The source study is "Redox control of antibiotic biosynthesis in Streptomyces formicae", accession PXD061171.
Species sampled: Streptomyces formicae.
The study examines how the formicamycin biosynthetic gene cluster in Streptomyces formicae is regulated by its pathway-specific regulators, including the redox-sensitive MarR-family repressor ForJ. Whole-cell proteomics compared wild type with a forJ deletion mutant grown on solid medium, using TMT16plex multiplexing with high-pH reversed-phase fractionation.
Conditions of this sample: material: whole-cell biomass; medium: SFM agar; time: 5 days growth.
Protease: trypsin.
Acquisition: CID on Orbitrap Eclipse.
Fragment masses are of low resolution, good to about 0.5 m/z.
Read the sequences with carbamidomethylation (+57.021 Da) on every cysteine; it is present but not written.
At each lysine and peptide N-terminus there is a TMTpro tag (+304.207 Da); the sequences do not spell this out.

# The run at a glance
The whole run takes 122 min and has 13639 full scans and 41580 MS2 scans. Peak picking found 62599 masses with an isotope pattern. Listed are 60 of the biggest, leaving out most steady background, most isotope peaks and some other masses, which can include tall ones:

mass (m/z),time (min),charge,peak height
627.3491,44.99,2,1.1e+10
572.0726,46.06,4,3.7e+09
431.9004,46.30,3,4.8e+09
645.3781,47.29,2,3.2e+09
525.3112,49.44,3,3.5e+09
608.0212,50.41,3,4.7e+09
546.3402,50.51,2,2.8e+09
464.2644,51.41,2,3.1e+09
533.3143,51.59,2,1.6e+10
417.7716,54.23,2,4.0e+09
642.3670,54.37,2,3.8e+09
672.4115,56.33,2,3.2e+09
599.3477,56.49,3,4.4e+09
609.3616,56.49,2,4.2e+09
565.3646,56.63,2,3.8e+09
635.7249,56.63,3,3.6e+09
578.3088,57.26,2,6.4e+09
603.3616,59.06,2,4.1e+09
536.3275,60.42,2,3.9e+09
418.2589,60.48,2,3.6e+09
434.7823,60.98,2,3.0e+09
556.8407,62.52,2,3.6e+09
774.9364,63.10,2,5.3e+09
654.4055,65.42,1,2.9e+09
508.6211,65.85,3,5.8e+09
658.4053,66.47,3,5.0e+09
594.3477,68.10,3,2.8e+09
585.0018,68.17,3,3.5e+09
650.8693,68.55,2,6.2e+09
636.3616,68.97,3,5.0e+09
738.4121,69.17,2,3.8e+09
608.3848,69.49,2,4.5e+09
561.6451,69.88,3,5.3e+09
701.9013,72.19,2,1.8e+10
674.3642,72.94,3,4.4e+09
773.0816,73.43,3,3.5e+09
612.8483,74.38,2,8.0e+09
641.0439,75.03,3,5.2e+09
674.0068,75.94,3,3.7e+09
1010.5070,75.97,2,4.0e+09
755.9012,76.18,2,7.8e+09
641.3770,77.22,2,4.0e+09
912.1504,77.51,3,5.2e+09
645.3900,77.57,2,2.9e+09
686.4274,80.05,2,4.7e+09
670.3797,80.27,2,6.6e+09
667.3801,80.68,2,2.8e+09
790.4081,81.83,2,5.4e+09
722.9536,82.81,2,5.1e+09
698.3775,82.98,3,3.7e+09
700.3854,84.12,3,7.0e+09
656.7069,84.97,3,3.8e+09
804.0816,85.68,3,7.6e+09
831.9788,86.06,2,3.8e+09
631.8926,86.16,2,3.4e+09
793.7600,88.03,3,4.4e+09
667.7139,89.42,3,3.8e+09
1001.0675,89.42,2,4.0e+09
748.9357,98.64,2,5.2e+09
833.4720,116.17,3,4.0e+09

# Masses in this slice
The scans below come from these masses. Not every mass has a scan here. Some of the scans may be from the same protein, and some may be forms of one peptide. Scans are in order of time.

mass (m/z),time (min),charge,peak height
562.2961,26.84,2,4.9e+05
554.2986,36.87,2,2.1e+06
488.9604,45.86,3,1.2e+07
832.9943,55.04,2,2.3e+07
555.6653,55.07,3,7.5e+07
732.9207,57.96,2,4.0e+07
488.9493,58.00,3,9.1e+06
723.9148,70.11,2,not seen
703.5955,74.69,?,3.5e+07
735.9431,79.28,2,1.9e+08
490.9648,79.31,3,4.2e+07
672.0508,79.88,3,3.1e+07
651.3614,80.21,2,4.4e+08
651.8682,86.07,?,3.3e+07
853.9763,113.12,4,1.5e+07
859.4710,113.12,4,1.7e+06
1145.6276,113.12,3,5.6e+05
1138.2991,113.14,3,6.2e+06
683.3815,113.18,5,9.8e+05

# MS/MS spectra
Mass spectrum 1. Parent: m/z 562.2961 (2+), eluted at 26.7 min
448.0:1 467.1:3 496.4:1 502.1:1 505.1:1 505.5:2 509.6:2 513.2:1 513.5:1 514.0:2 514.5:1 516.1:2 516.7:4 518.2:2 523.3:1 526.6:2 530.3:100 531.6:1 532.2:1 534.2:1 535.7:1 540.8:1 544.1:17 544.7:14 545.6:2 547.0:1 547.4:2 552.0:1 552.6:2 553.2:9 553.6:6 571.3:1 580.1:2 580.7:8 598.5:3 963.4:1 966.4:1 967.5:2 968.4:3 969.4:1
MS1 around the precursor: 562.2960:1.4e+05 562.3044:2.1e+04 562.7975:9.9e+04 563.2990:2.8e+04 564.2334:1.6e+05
First choice: AM(+15.99)GAGPSGR (80%)
From: Uncharacterized protein (KY5_4213, A0A291QBZ8), if the peptide is right
Peak identities: [(544.1, "y6"), (553.2, "prec-H2O^2+"), (580.7, "b3")]

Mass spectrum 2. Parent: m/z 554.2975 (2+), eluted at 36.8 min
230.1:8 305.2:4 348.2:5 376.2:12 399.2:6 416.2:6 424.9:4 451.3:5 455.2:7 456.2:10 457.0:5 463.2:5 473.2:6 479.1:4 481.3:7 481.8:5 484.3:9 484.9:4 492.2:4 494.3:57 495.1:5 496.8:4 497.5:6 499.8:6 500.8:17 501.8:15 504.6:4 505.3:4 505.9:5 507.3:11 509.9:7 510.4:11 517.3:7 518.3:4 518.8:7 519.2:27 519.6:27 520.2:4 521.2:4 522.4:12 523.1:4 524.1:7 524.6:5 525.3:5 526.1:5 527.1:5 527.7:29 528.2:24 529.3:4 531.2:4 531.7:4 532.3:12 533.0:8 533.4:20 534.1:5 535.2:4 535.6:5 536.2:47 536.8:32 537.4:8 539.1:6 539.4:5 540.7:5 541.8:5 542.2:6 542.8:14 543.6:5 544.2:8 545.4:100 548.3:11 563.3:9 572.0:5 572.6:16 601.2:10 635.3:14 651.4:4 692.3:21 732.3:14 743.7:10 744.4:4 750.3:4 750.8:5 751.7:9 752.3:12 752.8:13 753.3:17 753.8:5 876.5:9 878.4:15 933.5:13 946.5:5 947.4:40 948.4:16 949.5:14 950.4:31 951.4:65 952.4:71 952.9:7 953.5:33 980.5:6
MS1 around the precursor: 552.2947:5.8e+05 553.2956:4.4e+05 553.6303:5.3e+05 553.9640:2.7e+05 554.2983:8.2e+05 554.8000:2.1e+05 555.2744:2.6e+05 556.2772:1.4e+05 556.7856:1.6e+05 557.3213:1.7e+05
First choice: AMGAGPSGR (99%)
From: Uncharacterized protein (KY5_4213, A0A291QBZ8)
Peak identities: [(348.2, "a1"), (376.2, "b1"), (416.2, "y4"), (456.2, "y5-NH3"), (473.2, "y5"), (507.3, "b2"), (536.2, "a3"), (544.2, "y6"), (545.4, "prec-H2O^2+"), (601.2, "y7"), (635.3, "b4"), (692.3, "b5"), (732.3, "y8"), (876.5, "b7"), (933.5, "b8")]

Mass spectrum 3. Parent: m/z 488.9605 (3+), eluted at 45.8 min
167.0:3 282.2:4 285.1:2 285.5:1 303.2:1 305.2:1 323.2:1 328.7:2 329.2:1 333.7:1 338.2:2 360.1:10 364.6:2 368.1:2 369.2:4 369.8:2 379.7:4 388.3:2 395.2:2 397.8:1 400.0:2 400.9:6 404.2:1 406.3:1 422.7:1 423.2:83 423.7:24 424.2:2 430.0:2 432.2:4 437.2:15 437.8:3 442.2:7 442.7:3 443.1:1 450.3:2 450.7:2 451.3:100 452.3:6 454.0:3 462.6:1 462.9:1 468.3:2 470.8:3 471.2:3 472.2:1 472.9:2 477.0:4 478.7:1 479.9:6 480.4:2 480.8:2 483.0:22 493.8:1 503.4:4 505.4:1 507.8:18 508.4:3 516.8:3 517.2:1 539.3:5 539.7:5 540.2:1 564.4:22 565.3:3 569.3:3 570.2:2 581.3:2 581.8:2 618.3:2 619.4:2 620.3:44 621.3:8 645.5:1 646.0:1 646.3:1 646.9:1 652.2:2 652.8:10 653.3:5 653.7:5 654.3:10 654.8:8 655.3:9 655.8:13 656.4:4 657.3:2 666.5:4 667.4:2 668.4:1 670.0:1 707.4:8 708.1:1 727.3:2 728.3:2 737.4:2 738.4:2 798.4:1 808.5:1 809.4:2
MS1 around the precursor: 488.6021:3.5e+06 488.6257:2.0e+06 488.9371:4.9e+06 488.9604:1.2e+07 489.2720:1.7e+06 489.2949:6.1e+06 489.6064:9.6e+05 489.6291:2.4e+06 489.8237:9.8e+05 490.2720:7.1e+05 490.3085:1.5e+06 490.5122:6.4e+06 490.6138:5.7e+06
First choice: FLTAYNK (90%)
From: DUF8094 domain-containing protein (KY5_2277, A0A291Q727)
Peak identities: [(360.1, "b4-H2O^2+"), (451.3, "y1"), (483.0, "prec-H2O^3+"), (507.8, "b6^2+ or y6^2+"), (666.5, "b3"), (737.4, "b4")]

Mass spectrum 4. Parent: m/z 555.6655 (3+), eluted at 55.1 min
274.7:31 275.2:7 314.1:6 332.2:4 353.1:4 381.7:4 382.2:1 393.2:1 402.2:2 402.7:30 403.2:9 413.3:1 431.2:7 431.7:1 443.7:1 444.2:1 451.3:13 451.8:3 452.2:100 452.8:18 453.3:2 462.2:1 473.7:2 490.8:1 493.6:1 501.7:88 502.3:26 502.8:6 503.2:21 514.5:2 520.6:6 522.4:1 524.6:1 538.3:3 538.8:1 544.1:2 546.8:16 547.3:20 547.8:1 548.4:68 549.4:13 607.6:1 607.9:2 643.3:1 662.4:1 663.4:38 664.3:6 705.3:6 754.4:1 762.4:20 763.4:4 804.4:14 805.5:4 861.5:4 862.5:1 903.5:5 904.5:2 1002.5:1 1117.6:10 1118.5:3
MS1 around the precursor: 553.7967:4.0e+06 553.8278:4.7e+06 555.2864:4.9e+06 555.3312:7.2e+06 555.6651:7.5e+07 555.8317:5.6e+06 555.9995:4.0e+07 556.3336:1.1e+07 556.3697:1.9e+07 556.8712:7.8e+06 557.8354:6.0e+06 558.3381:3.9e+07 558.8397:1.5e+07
First choice: ASNQVVVDPK (99%)
From: DUF8094 domain-containing protein (KY5_2277, A0A291Q727)
Peak identities: [(274.7, "y2^2+"), (332.2, "y3^2+"), (381.7, "y4^2+"), (402.7, "b5^2+"), (431.2, "y5^2+"), (451.3, "y1"), (452.2, "b6^2+"), (501.7, "b7^2+"), (548.4, "y2"), (549.4, "y2 isotope"), (663.4, "y3"), (664.3, "y3 isotope"), (705.3, "b4"), (762.4, "y4"), (763.4, "y4 isotope"), (804.4, "b5"), (805.5, "b5 isotope"), (861.5, "y5"), (862.5, "y5 isotope"), (903.5, "b6"), (904.5, "b6 isotope"), (1002.5, "b7"), (1117.6, "b8"), (1118.5, "b8 isotope")]

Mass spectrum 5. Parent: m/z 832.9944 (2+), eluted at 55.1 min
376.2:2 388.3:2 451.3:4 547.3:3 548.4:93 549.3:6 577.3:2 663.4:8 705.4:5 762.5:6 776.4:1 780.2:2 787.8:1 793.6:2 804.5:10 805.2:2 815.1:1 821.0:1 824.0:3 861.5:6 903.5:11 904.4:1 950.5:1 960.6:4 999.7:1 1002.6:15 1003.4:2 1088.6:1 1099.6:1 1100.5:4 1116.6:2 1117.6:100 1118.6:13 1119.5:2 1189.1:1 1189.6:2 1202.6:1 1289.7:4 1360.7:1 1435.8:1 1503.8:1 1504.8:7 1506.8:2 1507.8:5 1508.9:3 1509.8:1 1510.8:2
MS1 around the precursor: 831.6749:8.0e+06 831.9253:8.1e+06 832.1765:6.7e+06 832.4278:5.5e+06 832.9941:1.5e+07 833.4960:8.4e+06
The same neutral mass as scan 4, at another charge and at about the same time. Recurring here: scan 4's b6, b7, b8, y1, y2, y3, y4 and y5.
First choice: ASNQVVVDPK (99%)
From: DUF8094 domain-containing protein (KY5_2277, A0A291Q727)
Peak identities: [(376.2, "b1"), (451.3, "y1"), (548.4, "y2"), (577.3, "b3"), (663.4, "y3"), (705.4, "b4"), (762.5, "y4"), (804.5, "b5"), (824.0, "prec-H2O^2+"), (861.5, "y5"), (903.5, "b6"), (904.4, "b6 isotope"), (960.6, "y6"), (1002.6, "b7"), (1003.4, "b7 isotope"), (1099.6, "b8-H2O"), (1100.5, "b8-NH3"), (1117.6, "b8"), (1118.6, "b8 isotope"), (1289.7, "y9")]

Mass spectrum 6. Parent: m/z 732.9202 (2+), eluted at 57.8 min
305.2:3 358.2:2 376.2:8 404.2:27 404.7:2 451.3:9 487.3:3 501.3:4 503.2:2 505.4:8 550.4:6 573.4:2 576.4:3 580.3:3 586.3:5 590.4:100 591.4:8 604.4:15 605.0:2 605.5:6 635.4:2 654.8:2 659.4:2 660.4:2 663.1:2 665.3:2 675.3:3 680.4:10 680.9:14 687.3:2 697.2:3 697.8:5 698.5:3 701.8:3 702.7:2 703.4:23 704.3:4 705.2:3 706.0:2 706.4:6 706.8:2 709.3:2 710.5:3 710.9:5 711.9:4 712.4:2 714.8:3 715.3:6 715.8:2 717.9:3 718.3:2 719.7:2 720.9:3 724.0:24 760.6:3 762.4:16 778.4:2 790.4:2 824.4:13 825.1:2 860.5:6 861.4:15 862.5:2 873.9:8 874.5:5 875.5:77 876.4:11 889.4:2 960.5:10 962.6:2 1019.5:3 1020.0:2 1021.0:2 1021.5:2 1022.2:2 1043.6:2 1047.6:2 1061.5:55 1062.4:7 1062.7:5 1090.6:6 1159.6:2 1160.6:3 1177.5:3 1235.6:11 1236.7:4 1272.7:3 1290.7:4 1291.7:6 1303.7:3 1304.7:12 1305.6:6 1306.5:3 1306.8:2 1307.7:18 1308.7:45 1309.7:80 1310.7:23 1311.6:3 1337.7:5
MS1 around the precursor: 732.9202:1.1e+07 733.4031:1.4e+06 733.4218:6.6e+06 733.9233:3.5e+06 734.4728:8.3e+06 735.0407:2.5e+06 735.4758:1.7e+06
First choice: VTVVGDSGASIR (99%)
From: Uncharacterized protein (KY5_4213, A0A291QBZ8)
Peak identities: [(376.2, "a1"), (404.2, "b1"), (487.3, "b2-H2O"), (503.2, "y5"), (505.4, "b2"), (576.4, "a3"), (586.3, "b3-H2O"), (590.4, "y6"), (591.4, "y6 isotope"), (604.4, "b3"), (687.3, "y7-H2O"), (703.4, "b4"), (704.3, "b4 isotope"), (724.0, "prec-H2O^2+"), (760.6, "b5"), (762.4, "y8"), (861.4, "y9"), (862.5, "y9 isotope"), (875.5, "b6"), (876.4, "b6 isotope"), (960.5, "y10"), (962.6, "b7"), (1019.5, "b8"), (1043.6, "y11-H2O"), (1061.5, "y11"), (1062.4, "y11 isotope"), (1090.6, "b9"), (1272.7, "b11-H2O"), (1290.7, "b11")]

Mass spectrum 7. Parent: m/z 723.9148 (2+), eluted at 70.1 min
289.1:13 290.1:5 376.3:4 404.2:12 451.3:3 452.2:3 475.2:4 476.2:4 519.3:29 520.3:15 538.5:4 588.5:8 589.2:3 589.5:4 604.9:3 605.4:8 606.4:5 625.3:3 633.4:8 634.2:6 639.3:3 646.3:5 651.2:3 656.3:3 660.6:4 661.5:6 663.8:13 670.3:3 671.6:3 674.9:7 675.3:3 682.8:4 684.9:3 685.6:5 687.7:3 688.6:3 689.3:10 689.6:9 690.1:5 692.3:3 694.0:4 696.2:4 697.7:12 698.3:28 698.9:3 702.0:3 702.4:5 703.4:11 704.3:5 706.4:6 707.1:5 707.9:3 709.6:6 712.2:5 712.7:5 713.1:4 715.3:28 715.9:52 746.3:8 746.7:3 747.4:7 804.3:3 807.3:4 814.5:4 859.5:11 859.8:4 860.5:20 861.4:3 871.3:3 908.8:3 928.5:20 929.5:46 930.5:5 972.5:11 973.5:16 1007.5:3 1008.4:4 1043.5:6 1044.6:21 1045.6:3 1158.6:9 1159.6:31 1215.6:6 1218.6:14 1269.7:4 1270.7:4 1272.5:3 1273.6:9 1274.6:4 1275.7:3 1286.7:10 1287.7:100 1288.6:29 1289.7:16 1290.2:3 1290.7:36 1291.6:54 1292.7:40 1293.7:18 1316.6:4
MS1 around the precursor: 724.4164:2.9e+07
First choice: VDNLIIGENR (85%)
From: Uncharacterized protein (KY5_4213, A0A291QBZ8)
Peak identities: [(289.1, "y2"), (376.3, "a1"), (404.2, "b1"), (475.2, "y4"), (519.3, "b2"), (605.4, "a3"), (633.4, "b3"), (715.9, "prec-NH3^2+"), (746.3, "b4"), (814.5, "y7"), (859.5, "b5"), (928.5, "y8"), (972.5, "b6"), (1043.5, "y9"), (1158.6, "b8")]

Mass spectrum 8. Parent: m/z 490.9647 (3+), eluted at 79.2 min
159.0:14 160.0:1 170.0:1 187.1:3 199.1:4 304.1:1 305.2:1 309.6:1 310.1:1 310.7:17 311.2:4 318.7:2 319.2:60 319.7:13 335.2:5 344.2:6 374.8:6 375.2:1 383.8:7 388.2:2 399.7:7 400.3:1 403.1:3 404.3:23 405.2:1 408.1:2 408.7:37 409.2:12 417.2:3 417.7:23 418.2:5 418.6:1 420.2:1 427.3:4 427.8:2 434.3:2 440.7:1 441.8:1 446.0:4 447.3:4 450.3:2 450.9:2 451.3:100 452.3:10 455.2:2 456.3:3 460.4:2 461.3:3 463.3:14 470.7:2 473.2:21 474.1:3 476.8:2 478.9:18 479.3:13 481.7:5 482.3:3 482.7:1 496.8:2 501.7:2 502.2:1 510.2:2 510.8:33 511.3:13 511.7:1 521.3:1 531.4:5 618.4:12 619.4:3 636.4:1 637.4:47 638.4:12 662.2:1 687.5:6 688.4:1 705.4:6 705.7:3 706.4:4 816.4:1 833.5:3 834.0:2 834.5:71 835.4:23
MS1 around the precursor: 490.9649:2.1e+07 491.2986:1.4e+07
First choice: LLSSEWK (98%)
From: Uncharacterized protein (KY5_4213, A0A291QBZ8)
Peak identities: [(159.0, "Imm-W"), (319.2, "y2^2+"), (408.7, "b5-H2O^2+"), (417.7, "b5^2+"), (427.3, "y4^2+"), (451.3, "y1"), (452.3, "y1 isotope"), (510.8, "b6^2+"), (531.4, "b2"), (618.4, "b3"), (637.4, "y2"), (638.4, "y2 isotope"), (687.5, "b4-H2O"), (688.4, "b4-H2O isotope"), (705.4, "b4"), (834.5, "b5"), (835.4, "b5 isotope")]

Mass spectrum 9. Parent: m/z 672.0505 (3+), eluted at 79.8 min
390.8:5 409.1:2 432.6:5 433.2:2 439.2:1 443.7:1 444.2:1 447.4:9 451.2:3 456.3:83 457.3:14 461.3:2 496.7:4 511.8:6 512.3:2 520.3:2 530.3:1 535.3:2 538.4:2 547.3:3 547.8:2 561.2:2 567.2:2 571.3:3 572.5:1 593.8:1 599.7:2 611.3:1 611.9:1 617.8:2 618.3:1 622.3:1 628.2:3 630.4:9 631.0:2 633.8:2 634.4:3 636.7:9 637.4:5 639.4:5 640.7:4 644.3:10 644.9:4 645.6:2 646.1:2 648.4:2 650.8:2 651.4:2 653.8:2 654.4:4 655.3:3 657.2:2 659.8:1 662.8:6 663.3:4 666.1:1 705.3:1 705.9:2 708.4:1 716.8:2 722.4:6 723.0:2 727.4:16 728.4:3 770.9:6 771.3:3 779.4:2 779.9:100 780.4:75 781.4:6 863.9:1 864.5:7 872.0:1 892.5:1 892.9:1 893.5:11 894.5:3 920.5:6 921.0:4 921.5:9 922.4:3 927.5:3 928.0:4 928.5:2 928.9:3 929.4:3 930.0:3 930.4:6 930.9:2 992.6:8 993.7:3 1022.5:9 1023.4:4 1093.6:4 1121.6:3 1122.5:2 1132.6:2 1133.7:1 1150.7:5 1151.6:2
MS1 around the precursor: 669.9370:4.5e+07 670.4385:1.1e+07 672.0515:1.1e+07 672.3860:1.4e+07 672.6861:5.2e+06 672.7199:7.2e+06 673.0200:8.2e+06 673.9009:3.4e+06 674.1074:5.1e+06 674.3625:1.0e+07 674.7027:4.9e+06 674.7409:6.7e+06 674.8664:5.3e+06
First choice: SAGFLLVTGHGVDPALR (99%)
From: Oxidoreductase, 2OG-Fe(II) oxygenase family (KY5_4596c, A0A291QDR4)
Peak identities: [(447.4, "b6^2+"), (456.3, "y4"), (457.3, "y4 isotope"), (461.3, "y9^2+"), (511.8, "y10^2+"), (520.3, "b3"), (571.3, "y5"), (572.5, "y5 isotope"), (644.3, "b10^2+"), (722.4, "b12^2+"), (727.4, "y7"), (728.4, "y7 isotope"), (779.9, "b13^2+"), (780.4, "b5"), (781.4, "b5 isotope"), (864.5, "y8"), (893.5, "b6"), (894.5, "b6 isotope"), (920.5, "b16^2+"), (921.5, "y9"), (922.4, "y9 isotope"), (992.6, "b7"), (993.7, "b7 isotope"), (1022.5, "y10"), (1023.4, "y10 isotope"), (1093.6, "b8"), (1121.6, "y11"), (1122.5, "y11 isotope"), (1150.7, "b9"), (1151.6, "b9 isotope")]

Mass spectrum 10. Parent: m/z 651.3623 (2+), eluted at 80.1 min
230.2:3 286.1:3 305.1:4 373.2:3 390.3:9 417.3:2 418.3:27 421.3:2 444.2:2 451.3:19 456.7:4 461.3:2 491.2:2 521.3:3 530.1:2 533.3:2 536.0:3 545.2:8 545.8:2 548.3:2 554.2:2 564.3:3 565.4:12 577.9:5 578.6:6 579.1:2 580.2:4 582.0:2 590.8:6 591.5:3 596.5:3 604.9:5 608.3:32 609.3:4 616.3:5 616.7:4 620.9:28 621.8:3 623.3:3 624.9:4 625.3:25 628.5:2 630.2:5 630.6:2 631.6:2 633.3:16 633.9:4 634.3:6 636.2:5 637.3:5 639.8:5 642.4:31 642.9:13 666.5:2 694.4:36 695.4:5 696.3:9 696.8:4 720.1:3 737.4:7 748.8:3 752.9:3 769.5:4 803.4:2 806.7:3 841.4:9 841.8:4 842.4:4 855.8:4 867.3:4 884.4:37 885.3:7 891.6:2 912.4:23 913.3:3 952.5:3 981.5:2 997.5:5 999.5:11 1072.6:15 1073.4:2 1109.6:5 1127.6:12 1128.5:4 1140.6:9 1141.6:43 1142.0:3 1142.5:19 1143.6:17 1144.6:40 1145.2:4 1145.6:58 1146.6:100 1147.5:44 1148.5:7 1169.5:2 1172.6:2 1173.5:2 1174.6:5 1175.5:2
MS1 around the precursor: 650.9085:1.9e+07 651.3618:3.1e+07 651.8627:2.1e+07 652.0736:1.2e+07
First choice: LFEFASQR (99%)
From: Uncharacterized protein (KY5_4213, A0A291QBZ8)
Peak identities: [(286.1, "y2-NH3"), (373.2, "y3-NH3"), (390.3, "a1"), (418.3, "b1"), (444.2, "y4-NH3"), (461.3, "y4"), (565.4, "b2"), (608.3, "y5"), (609.3, "y5 isotope"), (642.4, "prec-H2O^2+"), (666.5, "a3"), (694.4, "b3"), (695.4, "b3 isotope"), (737.4, "y6"), (841.4, "b4"), (867.3, "y7-NH3"), (884.4, "y7"), (885.3, "y7 isotope"), (912.4, "b5"), (913.3, "b5 isotope"), (981.5, "b6-H2O"), (999.5, "b6"), (1109.6, "b7-H2O"), (1127.6, "b7"), (1128.5, "b7 isotope")]

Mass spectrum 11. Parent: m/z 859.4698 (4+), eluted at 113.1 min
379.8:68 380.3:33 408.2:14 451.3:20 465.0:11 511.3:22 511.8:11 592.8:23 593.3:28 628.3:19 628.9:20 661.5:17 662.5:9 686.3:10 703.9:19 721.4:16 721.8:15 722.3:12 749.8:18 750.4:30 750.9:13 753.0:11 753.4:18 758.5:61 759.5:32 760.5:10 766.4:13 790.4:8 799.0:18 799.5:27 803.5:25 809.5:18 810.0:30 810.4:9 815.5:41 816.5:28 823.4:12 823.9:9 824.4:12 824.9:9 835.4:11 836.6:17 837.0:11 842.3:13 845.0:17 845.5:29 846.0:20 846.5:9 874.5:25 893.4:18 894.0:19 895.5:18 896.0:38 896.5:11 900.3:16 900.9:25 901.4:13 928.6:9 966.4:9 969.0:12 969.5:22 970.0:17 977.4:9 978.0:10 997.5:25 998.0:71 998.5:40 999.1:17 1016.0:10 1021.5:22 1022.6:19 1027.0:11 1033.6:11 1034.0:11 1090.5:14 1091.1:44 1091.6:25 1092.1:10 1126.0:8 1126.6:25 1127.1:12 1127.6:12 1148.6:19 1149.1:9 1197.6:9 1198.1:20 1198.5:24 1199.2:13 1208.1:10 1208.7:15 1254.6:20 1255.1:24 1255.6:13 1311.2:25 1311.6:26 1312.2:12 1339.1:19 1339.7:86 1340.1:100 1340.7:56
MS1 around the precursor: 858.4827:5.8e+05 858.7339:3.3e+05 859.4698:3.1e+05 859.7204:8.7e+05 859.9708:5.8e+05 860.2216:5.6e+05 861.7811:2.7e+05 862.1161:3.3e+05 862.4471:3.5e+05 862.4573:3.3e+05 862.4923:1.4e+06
First choice: LSASTADAYADAGFTAIVQDVILGPPLK and a sodium ion in place of a proton (+21.982 Da), position not fixed by the fragments (90%)
From: Phosphotransferase (KY5_3096c, A0A291Q9K6)
Peak identities: [(379.8, "y4^2+"), (451.3, "y1"), (661.5, "y3"), (662.5, "y3 isotope"), (758.5, "y4"), (759.5, "y4 isotope"), (815.5, "y5"), (816.5, "y5 isotope"), (823.4, "b14^2+"), (835.4, "b6"), (896.0, "y14^2+"), (928.6, "y6"), (969.0, "y15^2+"), (998.0, "y16^2+"), (1021.5, "b8"), (1090.5, "y18^2+"), (1197.6, "b21^2+"), (1339.7, "b24^2+")]

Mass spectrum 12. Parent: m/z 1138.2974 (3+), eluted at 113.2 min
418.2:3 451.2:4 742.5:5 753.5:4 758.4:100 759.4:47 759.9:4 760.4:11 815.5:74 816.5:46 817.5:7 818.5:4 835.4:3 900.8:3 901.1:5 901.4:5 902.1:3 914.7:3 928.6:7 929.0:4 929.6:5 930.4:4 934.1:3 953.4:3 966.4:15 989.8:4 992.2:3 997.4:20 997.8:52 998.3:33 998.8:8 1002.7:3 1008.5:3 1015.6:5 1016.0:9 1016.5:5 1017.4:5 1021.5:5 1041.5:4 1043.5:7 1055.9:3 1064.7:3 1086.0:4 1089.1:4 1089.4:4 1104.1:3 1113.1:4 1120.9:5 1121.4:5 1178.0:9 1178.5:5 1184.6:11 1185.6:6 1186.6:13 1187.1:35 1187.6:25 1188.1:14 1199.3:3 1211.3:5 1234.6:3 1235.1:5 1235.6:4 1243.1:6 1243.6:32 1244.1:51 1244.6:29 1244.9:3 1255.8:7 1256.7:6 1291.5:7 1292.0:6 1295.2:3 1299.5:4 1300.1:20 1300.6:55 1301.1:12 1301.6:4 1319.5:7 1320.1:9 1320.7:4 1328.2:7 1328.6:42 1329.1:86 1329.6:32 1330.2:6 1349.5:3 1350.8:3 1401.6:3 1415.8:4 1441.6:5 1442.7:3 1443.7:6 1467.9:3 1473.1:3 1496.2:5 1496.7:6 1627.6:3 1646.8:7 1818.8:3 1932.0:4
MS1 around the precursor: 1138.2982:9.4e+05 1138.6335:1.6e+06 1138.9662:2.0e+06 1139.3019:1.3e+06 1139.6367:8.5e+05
Against scan 11, the neutral mass is about 21.98 Da lighter. Recurring here: scan 11's b6, b8, y1, y4, y5 and y6. Shifted by that mass, divided by the ion's charge: scan 11's b24^2+ to 1328.6.
First choice: LSASTADAYADAGFTAIVQDVILGPPLK (90%)
From: Phosphotransferase (KY5_3096c, A0A291Q9K6)
Peak identities: [(451.2, "y1"), (758.4, "y4"), (759.4, "y4 isotope"), (815.5, "y5"), (816.5, "y5 isotope"), (835.4, "b6"), (928.6, "y6"), (966.4, "b17^2+"), (1016.0, "b18^2+"), (1021.5, "b8"), (1041.5, "y7"), (1178.0, "b21-H2O^2+ or b21-NH3^2+"), (1184.6, "b9"), (1185.6, "b9 isotope"), (1187.1, "b21^2+"), (1187.6, "y20-H2O^2+"), (1243.6, "b22^2+"), (1300.1, "b23^2+"), (1328.6, "b24^2+"), (1441.6, "b12"), (1442.7, "b12 isotope")]

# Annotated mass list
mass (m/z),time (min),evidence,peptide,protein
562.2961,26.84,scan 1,AM(+15.99)GAGPSGR (uncertain),"Uncharacterized protein (A0A291QBZ8), if the peptide is right"
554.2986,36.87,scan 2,AMGAGPSGR,Uncharacterized protein (A0A291QBZ8)
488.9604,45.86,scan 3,FLTAYNK,DUF8094 domain-containing protein (A0A291Q727)
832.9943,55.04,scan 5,ASNQVVVDPK,DUF8094 domain-containing protein (A0A291Q727)
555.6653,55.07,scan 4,ASNQVVVDPK,DUF8094 domain-containing protein (A0A291Q727)
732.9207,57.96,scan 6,VTVVGDSGASIR,Uncharacterized protein (A0A291QBZ8)
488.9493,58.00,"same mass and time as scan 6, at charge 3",VTVVGDSGASIR,Uncharacterized protein (A0A291QBZ8)
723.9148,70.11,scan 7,VDNLIIGENR,Uncharacterized protein (A0A291QBZ8)
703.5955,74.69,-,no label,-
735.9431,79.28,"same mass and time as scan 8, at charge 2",LLSSEWK,Uncharacterized protein (A0A291QBZ8)
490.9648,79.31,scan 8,LLSSEWK,Uncharacterized protein (A0A291QBZ8)
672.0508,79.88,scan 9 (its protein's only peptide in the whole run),SAGFLLVTGHGVDPALR,"Oxidoreductase, 2OG-Fe(II) oxygenase family (A0A291QDR4) (rests on one peptide)"
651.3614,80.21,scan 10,LFEFASQR,Uncharacterized protein (A0A291QBZ8)
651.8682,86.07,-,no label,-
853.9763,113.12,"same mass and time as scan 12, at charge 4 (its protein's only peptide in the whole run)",LSASTADAYADAGFTAIVQDVILGPPLK,Phosphotransferase (A0A291Q9K6) (rests on one peptide)
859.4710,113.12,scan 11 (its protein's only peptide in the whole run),LSASTADAYADAGFTAIVQDVILGPPLK with a sodium ion in place of a proton (+21.982 Da) (unlocalised),Phosphotransferase (A0A291Q9K6) (rests on one peptide)
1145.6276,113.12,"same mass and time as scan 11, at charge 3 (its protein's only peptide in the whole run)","LSASTADAYADAGFTAIVQDVILGPPLK and a sodium ion in place of a proton (+21.982 Da), position not fixed by the fragments",Phosphotransferase (A0A291Q9K6) (rests on one peptide)
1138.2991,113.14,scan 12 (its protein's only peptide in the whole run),LSASTADAYADAGFTAIVQDVILGPPLK,Phosphotransferase (A0A291Q9K6) (rests on one peptide)
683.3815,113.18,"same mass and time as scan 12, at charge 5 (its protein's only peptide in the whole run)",LSASTADAYADAGFTAIVQDVILGPPLK,Phosphotransferase (A0A291Q9K6) (rests on one peptide)

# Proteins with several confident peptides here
- Scans 2, 6, 7, 8 and 10: 5 peptides of Uncharacterized protein (KY5_4213, A0A291QBZ8). These scans cover residues 100-108, 401-412, 415-421, 648-657 and 712-719 of its 720 residues. Scan 1 may belong here too.
- Scans 3, 4 and 5: 2 peptides of DUF8094 domain-containing protein (KY5_2277, A0A291Q727). These scans cover residues 55-61 and 297-306 of its 328 residues.